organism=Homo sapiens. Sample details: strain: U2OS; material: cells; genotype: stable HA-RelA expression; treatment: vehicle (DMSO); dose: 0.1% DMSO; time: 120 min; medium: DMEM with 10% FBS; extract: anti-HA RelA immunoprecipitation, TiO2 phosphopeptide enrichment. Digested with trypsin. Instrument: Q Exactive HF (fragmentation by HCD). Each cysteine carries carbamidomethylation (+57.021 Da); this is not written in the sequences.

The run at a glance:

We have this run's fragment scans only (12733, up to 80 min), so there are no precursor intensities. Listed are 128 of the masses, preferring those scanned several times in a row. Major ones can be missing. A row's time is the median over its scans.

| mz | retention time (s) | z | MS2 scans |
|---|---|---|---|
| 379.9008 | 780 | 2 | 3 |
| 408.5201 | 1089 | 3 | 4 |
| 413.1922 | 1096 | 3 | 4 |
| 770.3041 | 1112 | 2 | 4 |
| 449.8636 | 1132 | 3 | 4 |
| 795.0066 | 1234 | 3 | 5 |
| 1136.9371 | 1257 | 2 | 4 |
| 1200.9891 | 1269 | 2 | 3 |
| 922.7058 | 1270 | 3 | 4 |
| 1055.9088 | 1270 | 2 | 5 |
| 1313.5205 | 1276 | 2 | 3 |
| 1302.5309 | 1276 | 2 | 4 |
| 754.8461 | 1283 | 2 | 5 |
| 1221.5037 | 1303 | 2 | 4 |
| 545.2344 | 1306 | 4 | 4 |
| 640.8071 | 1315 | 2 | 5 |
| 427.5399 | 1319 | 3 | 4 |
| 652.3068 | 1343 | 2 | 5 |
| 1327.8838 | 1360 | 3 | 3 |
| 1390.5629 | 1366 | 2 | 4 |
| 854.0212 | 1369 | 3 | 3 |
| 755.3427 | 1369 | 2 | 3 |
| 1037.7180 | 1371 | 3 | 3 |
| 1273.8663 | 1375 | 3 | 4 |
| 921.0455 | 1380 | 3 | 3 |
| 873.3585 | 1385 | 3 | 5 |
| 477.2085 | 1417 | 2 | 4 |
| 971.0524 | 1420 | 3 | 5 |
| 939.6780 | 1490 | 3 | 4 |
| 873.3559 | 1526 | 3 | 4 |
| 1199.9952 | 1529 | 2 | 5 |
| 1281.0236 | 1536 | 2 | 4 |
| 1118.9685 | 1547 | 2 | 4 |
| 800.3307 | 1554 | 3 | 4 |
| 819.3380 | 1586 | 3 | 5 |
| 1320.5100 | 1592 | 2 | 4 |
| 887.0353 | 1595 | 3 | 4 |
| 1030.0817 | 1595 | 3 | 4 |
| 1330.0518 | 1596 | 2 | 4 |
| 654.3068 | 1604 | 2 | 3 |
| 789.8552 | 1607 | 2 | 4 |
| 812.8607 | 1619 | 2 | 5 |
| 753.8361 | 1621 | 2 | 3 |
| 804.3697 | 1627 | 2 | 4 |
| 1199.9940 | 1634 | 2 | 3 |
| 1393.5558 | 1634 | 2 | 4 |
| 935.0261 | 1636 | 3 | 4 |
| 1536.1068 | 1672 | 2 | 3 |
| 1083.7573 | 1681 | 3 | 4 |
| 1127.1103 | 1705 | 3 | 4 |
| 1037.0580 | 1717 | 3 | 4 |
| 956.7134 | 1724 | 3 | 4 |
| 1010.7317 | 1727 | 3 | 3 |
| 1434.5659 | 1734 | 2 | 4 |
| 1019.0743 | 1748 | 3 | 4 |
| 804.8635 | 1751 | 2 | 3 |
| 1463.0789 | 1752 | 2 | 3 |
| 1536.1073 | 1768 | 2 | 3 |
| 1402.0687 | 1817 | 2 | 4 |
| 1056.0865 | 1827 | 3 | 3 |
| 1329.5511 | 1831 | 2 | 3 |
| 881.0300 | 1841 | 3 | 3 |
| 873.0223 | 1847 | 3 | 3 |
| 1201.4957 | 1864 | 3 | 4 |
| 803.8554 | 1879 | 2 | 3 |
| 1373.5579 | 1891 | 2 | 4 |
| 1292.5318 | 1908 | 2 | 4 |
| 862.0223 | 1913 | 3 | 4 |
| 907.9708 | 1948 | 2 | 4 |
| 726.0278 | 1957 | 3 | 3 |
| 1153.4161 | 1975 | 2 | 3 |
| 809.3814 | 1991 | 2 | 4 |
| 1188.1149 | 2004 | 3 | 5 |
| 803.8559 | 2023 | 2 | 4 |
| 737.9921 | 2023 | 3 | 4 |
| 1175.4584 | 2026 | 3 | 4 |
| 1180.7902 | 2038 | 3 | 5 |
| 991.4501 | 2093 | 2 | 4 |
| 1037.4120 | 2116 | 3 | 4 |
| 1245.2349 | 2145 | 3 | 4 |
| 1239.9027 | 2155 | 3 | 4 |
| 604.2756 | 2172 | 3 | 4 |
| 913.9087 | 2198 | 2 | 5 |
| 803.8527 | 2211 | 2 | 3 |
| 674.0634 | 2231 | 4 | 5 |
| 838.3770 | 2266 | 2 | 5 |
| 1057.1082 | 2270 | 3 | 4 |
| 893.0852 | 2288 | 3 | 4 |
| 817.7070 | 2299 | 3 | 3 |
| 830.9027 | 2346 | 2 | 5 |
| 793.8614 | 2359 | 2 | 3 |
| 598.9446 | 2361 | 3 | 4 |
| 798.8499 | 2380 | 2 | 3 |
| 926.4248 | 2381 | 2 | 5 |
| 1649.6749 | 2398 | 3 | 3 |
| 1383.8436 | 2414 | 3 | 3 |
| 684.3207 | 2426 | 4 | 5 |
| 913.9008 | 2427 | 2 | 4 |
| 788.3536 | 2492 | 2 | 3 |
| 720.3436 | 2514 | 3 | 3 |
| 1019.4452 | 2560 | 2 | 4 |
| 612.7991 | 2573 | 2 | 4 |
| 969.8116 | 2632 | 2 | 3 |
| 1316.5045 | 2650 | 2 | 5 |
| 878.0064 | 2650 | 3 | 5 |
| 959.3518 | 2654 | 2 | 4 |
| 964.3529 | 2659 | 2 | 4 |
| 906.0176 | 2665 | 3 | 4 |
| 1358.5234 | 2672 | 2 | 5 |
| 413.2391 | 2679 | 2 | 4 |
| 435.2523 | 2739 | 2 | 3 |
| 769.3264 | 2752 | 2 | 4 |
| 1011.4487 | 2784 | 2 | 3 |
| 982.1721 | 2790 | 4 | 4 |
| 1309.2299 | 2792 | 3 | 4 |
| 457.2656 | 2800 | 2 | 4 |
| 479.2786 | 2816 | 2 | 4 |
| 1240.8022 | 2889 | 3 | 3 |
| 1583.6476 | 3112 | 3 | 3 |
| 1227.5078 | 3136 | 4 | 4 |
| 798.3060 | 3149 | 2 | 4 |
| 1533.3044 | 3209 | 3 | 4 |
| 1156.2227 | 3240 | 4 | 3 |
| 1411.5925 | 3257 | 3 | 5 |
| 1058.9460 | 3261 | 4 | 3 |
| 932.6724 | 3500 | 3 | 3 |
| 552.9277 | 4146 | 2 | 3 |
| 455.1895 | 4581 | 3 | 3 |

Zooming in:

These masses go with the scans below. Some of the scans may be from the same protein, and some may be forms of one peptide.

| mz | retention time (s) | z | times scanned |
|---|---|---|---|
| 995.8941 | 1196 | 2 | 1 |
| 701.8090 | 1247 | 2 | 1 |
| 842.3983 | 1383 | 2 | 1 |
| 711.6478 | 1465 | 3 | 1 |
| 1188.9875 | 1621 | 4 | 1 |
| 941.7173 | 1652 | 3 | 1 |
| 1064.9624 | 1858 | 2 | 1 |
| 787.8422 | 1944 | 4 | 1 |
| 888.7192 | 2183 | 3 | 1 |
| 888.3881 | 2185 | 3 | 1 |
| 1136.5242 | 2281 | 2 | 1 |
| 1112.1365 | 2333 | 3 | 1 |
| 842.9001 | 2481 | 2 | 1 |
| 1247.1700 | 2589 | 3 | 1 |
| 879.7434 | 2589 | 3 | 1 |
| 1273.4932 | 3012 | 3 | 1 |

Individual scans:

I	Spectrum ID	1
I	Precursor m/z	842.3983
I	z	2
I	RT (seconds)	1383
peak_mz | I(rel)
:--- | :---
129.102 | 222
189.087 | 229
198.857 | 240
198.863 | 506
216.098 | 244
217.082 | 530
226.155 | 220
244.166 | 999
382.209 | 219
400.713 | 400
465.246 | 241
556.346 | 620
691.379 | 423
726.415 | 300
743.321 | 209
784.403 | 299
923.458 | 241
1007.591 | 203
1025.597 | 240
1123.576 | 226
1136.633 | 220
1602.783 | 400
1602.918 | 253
Fragment ions: 244.17 is y2 +PK; 556.35 is y5 +PSK; 923.46 is y8 +VTS[Phospho]; 1123.58 is y10 +SL; 217.08 is b2 +SE; 129.10 is y1-18; 226.16 is y2-18; 726.42 is y7-98; 1025.60 is y10-98; 743.32 is b7-18; 189.09 is a2; 216.10 is int. SQ
Proposed sequence: SESQESLVTS[Phospho]PSKPK 0.85
From: Putative Polycomb group protein ASXL2 (ASXL2, Q76L83)

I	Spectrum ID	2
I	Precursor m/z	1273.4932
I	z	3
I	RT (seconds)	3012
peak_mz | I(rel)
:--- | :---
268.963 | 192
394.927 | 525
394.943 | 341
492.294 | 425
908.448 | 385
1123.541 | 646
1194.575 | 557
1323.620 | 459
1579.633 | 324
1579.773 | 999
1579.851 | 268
Fragment ions: 492.29 is y4; 908.45 is y8; 1123.54 is y10 +SQ; 1194.58 is y11 +A; 1323.62 is y12 +E
Proposed sequence: TET[Phospho]ES[Phospho]EEEEEVALDNEDEEQEASQEESAGFLR 0.30; T[Phospho]ETES[Phospho]EEEEEVALDNEDEEQEASQEESAGFLR 0.20; T[Phospho]ET[Phospho]ESEEEEEVALDNEDEEQEASQEESAGFLR 0.10
These differ only in where the modification sits.
From: Tubulin polyglutamylase TTLL5 (TTLL5, Q6EMB2), if the peptide is right

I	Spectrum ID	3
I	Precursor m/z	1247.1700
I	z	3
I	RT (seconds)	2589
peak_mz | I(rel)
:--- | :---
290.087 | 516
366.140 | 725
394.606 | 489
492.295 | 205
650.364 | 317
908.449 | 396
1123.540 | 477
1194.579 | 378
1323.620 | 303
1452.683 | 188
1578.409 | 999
Fragment ions: 492.30 is y4; 650.36 is y6 +SA; 908.45 is y8 +EE; 1123.54 is y10 +SQ; 1194.58 is y11 +A; 1323.62 is y12 +E
Proposed sequence: TETES[Phospho]EEEEEVALDNEDEEQEASQEESAGFLR isolated at M+1 0.30; TET[Phospho]ESEEEEEVALDNEDEEQEASQEESAGFLR isolated at M+1 0.15; T[Phospho]ETESEEEEEVALDNEDEEQEASQEESAGFLR isolated at M+1 0.10
These differ only in where the modification sits.
From: Tubulin polyglutamylase TTLL5 (TTLL5, Q6EMB2), if the peptide is right

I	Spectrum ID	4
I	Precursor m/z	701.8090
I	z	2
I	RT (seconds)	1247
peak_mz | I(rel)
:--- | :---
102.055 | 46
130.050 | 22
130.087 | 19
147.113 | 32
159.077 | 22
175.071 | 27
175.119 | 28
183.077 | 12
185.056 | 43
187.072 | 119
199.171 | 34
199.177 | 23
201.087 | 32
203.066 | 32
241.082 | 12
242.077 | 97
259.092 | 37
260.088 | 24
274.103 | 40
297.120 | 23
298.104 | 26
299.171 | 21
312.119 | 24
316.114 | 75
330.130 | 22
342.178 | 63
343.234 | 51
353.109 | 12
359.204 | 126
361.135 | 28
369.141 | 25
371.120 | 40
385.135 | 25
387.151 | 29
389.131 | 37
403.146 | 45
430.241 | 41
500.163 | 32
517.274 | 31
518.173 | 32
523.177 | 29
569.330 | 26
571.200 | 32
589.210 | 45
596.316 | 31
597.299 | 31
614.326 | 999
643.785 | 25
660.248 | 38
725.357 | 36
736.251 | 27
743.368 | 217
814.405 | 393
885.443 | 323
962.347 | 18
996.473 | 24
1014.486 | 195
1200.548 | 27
Fragment ions: 175.12 is y1 +R; 359.20 is y3 +PS; 430.24 is y4 +A; 517.27 is y5 +S; 614.33 is y6 +P; 743.37 is y7 +E; 814.41 is y8 +A; 885.44 is y9 +A; 1014.49 is y10 +E; 1200.55 is y12 +GE; 203.07 is b2 +DS; 260.09 is b3 +G; 389.13 is b4 +E; 518.17 is b5 +E; 589.21 is b6 +A; 660.25 is b7 +A; 342.18 is y3-17; 596.32 is y6-18; 597.30 is y6-17; 725.36 is y7-18; 996.47 is y10-18; 185.06 is b2-18; 242.08 is b3-18; 371.12 is b4-18; 500.16 is b5-18; 571.20 is b6-18; 175.07 is a2; 361.14 is a4; 159.08 is int. SA; 183.08 is int. EA-18; 187.07 is int. GE; 201.09 is int. EA; 241.08 is int. EE-18; 259.09 is int. EE; 274.10 is int. SGE; 298.10 is int. GEE-18; 312.12 is int. EEA-18; 316.11 is int. GEE; 330.13 is int. EEA; 387.15 is int. GEEA; 403.15 is int. SGEE; 102.06 is E immonium
Proposed sequence: DSGEEAAEPSAPSR 0.99
From: Nuclear factor NF-kappa-B p100 subunit (NFKB2, Q00653)

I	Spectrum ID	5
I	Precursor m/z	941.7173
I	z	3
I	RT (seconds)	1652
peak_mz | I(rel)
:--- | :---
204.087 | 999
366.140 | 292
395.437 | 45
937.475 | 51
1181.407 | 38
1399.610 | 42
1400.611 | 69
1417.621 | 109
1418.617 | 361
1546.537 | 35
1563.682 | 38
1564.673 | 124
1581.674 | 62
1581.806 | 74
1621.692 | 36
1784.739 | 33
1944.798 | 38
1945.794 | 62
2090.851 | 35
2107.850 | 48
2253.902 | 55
Fragment ions: nothing assigned
Proposed sequence: no peptide assigned

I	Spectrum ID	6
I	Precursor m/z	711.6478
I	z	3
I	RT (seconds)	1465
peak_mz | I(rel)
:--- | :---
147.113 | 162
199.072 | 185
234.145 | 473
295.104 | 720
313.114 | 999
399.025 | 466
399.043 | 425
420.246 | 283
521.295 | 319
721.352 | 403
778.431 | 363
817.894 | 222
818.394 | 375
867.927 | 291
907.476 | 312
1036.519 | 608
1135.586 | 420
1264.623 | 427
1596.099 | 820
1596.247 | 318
Fragment ions: 147.11 is y1 +K; 234.15 is y2 +S; 420.25 is y4 +SV; 521.30 is y5 +T; 778.43 is y7 +KE; 907.48 is y8 +E; 1036.52 is y9 +E; 1135.59 is y10 +V; 1264.62 is y11 +E; 817.89 is y15-98^2; 199.07 is b2-17; 313.11 is b3-17; 818.39 is y15-98^2 isotope
Proposed sequence: QSNAS[Phospho]SDVEVEEKETSVSK 0.50; QSNASS[Phospho]DVEVEEKETSVSK 0.50
These differ only in where the modification sits.
From: PC4 and SFRS1-interacting protein (PSIP1, O75475)

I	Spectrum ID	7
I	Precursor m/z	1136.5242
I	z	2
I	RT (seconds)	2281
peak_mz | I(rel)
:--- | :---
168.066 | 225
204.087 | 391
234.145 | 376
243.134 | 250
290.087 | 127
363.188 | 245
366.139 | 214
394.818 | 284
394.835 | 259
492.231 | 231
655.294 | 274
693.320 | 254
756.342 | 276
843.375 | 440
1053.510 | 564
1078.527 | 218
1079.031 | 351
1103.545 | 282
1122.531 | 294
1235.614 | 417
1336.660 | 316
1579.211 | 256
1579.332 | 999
Fragment ions: 234.15 is y2 +SK; 363.19 is y3 +E; 492.23 is y4 +E; 655.29 is y5 +Y; 756.34 is y6 +T; 843.38 is y7 +S; 1053.51 is y9 +PL; 1122.53 is y10-98; 1235.61 is y11-98; 1336.66 is y12-98; 693.32 is b6-17; 243.13 is int. LE
Proposed sequence: QPLEQNQTIS[Phospho]PLSTYEESK 0.99
From: Zinc finger protein 148 (ZNF148, Q9UQR1)

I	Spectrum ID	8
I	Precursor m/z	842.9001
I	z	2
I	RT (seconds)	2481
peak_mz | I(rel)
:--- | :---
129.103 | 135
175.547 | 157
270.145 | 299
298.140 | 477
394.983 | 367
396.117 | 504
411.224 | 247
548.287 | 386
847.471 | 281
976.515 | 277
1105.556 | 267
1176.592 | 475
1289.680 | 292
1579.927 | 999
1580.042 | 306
Fragment ions: 548.29 is y4; 847.47 is y7 +SIV; 976.52 is y8 +E; 1105.56 is y9 +E; 1176.59 is y10 +A; 1289.68 is y11 +L; 396.12 is b3 +S[Phospho]EV; 129.10 is y1-18; 298.14 is b3-98; 411.22 is b4-98
Proposed sequence: S[Phospho]EVLAEESIVCLQK 0.90
From: Protein regulator of cytokinesis 1 (PRC1, O43663)

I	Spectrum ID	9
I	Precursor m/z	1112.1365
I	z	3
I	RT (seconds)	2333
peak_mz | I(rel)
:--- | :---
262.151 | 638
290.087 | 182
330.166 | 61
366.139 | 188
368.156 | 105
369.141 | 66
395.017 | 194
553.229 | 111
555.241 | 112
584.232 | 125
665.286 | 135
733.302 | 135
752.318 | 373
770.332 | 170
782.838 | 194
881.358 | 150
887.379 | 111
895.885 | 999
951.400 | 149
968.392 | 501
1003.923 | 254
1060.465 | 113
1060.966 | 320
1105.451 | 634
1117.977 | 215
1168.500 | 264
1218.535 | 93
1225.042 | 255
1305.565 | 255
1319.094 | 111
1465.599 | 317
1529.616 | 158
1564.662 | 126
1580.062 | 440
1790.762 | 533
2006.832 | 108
Fragment ions: 262.15 is y2 +SR; 665.29 is y7; 752.32 is y8 +S; 881.36 is y9 +E; 968.39 is y10 +S; 1105.45 is y11 +H; 553.23 is y11^2; 1218.54 is y12 +I; 1305.57 is y13 +S; 1465.60 is y14 +C; 733.30 is y14^2; 1564.66 is y15 +V; 782.84 is y15^2; 1790.76 is y17 +PE; 895.89 is y17^2; 2006.83 is y19 +SE; 1003.92 is y19^2; 1060.47 is y20^2 +L; 1117.98 is y21^2 +D; 1168.50 is y22^2 +T; 1225.04 is y23^2 +L; 887.38 is y17-17^2; 951.40 is y18-18^2; 330.17 is int. LTD
Proposed sequence: NTTS[Phospho]SESVLTDLSEPEVCSIHSESSGGSDSR 0.30; NTTSS[Phospho]ESVLTDLSEPEVCSIHSESSGGSDSR 0.30; NT[Phospho]TSSESVLTDLSEPEVCSIHSESSGGSDSR 0.15; NTTSSES[Phospho]VLTDLSEPEVCSIHSESSGGSDSR 0.15
These differ only in where the modification sits.
From: StAR-related lipid transfer protein 13 (STARD13, Q9Y3M8)

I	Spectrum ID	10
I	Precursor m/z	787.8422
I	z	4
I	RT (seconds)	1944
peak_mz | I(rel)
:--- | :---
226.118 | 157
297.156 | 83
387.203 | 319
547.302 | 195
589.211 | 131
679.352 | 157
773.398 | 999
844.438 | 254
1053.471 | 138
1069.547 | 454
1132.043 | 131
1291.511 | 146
Fragment ions: 547.30 is y4; 773.40 is y6 +PE; 387.20 is y6^2; 844.44 is y7 +A; 1069.55 is y9 +PQ; 589.21 is b6; 226.12 is int. PQ; 297.16 is int. PQA
Proposed sequence: DSGEEAAEPSAPSRT[Phospho]PQCEPQAPEMLQR 0.25; DSGEEAAEPS[Phospho]APSRTPQCEPQAPEMLQR 0.15; DSGEEAAEPSAPS[Phospho]RTPQCEPQAPEMLQR 0.15
These differ only in where the modification sits.
From: Nuclear factor NF-kappa-B p100 subunit (NFKB2, Q00653), if the peptide is right

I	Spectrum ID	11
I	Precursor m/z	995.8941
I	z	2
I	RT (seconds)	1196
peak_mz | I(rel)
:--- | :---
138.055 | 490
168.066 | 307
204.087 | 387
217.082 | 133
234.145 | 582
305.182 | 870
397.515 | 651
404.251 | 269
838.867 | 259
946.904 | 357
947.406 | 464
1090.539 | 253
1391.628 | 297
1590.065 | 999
Fragment ions: 234.15 is y2 +SK; 305.18 is y3 +A; 404.25 is y4 +V; 1090.54 is y10; 1391.63 is y13 +GED; 217.08 is b2 +TD; 838.87 is y16-98^2; 946.90 is prec-98^2; 947.41 is prec-98^2 isotope
Proposed sequence: TDDTS[Phospho]GEDNDEKEAVASK 0.70; TDDT[Phospho]SGEDNDEKEAVASK 0.20
These differ only in where the modification sits.
From: Nuclear receptor corepressor 2 (NCOR2, Q9Y618)

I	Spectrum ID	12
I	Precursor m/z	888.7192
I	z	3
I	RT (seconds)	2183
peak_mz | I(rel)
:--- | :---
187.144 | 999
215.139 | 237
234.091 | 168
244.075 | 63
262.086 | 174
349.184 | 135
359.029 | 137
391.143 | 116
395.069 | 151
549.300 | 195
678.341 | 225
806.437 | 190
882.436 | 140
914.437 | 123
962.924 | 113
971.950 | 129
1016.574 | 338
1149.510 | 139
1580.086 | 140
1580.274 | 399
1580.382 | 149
Fragment ions: 349.18 is y3 +SSR; 549.30 is y5 +TV; 678.34 is y6 +E; 806.44 is y7 +K; 1016.57 is y9 +PI; 962.92 is y17^2; 215.14 is b2 +TI; 187.14 is a2; 234.09 is int. CT-28; 244.08 is int. CT-18; 262.09 is int. CT
Proposed sequence: TICTFDSSGFESM[Oxidation]S[Phospho]PIKETVSSR isolated at M+2 0.55; TICTFDSSGFES[Phospho]M[Oxidation]SPIKETVSSR isolated at M+2 0.15; TICTFDS[Phospho]SGFESM[Oxidation]SPIKETVSSR isolated at M+2 0.10; TICTFDSS[Phospho]GFESM[Oxidation]SPIKETVSSR isolated at M+2 0.10
These differ only in where the modification sits.
From: Cell division cycle-associated protein 2 (CDCA2, Q69YH5)

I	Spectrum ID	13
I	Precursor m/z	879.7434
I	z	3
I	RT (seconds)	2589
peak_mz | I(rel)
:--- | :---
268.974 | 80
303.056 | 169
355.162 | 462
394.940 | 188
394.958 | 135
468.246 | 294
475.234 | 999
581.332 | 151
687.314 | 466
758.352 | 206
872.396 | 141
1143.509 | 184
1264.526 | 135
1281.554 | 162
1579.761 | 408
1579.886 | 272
Fragment ions: 475.23 is y4; 687.31 is y6 +PD; 758.35 is y7 +A; 872.40 is y8 +N; 1143.51 is y11 +PSS; 355.16 is int. PEQ; 468.25 is int. IPEQ; 581.33 is int. PEQII
Proposed sequence: SAIPEQIISSTLSS[Phospho]PSSNAPDPCAK 0.30; SAIPEQIISSTLS[Phospho]SPSSNAPDPCAK 0.10
These differ only in where the modification sits.
From: Nuclear envelope pore membrane protein POM 121 (POM121, Q96HA1) (or a close relative), if the peptide is right

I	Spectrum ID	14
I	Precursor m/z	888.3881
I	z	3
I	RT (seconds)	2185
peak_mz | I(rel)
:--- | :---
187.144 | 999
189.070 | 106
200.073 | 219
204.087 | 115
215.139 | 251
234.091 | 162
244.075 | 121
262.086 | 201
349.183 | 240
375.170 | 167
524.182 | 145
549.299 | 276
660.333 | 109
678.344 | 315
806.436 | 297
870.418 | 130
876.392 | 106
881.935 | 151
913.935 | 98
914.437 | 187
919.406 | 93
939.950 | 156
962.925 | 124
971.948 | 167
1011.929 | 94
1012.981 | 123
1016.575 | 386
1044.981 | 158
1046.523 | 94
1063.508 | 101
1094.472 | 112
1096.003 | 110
Fragment ions: 349.18 is y3 +SSR; 549.30 is y5 +TV; 678.34 is y6 +E; 806.44 is y7 +K; 1016.58 is y9 +PI; 919.41 is y16^2; 962.93 is y17^2 +S; 215.14 is b2 +TI; 375.17 is b3 +C; 660.33 is y6-18; 870.42 is y16-98^2; 913.94 is y17-98^2; 1011.93 is y18-17^2; 1044.98 is y19-98^2; 187.14 is a2; 234.09 is int. CT-28; 244.08 is int. CT-18; 262.09 is int. CT; 524.18 is int. CTFD; 914.44 is y17-98^2 isotope
Proposed sequence: TICTFDSSGFESM[Oxidation]S[Phospho]PIKETVSSR isolated at M+1 0.55; TICTFDSSGFES[Phospho]M[Oxidation]SPIKETVSSR isolated at M+1 0.20; TICTFDSS[Phospho]GFESM[Oxidation]SPIKETVSSR isolated at M+1 0.15
These differ only in where the modification sits.
From: Cell division cycle-associated protein 2 (CDCA2, Q69YH5)

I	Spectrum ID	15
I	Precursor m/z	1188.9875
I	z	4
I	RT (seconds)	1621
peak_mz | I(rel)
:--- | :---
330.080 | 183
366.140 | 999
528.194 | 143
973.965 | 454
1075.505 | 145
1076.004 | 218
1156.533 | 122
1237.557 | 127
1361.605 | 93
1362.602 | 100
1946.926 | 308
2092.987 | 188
Fragment ions: nothing assigned
Proposed sequence: none found

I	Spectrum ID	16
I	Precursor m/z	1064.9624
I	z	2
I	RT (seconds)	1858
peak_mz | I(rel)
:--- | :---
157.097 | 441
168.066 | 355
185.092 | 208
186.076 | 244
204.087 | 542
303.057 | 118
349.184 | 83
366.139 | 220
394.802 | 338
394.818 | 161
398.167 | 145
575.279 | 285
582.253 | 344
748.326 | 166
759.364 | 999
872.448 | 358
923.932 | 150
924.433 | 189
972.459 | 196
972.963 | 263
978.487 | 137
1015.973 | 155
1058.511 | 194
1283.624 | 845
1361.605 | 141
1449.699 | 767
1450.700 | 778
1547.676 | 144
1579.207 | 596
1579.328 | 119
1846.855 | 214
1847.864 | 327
Fragment ions: 349.18 is y3 +SSR; 575.28 is y5 +PE; 759.36 is y7 +PS; 872.45 is y8 +L; 1058.51 is y10 +GE; 1283.62 is y12 +PQ; 1547.68 is y14 +PS[Phospho]; 185.09 is b2 +SP; 582.25 is b6; 1449.70 is y14-98; 1846.86 is y18-98; 923.93 is y18-98^2; 972.46 is y19-98^2; 748.33 is b8-98; 157.10 is a2; 1015.97 is prec-98^2; 398.17 is int. PGEN; 924.43 is y18-98^2 isotope; 972.96 is y19-98^2 isotope; 1450.70 is y14-98 isotope; 1847.86 is y18-98 isotope
Proposed sequence: SPPGENPS[Phospho]PQGELPSPESSR 0.90
From: Zinc finger protein 496 (ZNF496, Q96IT1)

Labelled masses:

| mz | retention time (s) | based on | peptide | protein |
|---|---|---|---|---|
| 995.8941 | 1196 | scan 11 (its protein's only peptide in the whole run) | TDDTS[Phospho]GEDNDEKEAVASK (site uncertain) | NCOR2 (rests on one peptide) |
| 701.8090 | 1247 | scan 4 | DSGEEAAEPSAPSR | NFKB2 |
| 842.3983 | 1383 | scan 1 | SESQESLVTS[Phospho]PSKPK | ASXL2 |
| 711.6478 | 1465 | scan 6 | QSNAS[Phospho]SDVEVEEKETSVSK (site uncertain) | PSIP1 |
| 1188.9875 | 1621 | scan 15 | not assigned | - |
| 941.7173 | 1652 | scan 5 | not assigned | - |
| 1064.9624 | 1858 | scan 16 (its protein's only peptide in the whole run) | SPPGENPS[Phospho]PQGELPSPESSR | ZNF496 (rests on one peptide) |
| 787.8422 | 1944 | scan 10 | DSGEEAAEPSAPSRT[Phospho]PQCEPQAPEMLQR (only a guess) | NFKB2, if the peptide is right |
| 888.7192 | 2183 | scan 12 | TICTFDSSGFESM[Oxidation]S[Phospho]PIKETVSSR isolated at M+2 (site uncertain) | CDCA2 |
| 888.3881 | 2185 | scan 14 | TICTFDSSGFESM[Oxidation]S[Phospho]PIKETVSSR isolated at M+1 (site uncertain) | CDCA2 |
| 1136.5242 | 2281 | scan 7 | QPLEQNQTIS[Phospho]PLSTYEESK | ZNF148 |
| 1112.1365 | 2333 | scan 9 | NTTS[Phospho]SESVLTDLSEPEVCSIHSESSGGSDSR (site uncertain) | STARD13 |
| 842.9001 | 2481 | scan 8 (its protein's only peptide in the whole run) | S[Phospho]EVLAEESIVCLQK | PRC1 (rests on one peptide) |
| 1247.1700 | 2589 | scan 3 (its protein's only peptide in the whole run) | TETES[Phospho]EEEEEVALDNEDEEQEASQEESAGFLR isolated at M+1 (only a guess) | TTLL5, if the peptide is right (rests on one peptide) |
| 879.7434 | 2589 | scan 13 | SAIPEQIISSTLSS[Phospho]PSSNAPDPCAK (only a guess) | POM121 (or a close relative), if the peptide is right |
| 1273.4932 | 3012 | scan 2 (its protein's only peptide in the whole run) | TET[Phospho]ES[Phospho]EEEEEVALDNEDEEQEASQEESAGFLR (only a guess) | TTLL5, if the peptide is right (rests on one peptide) |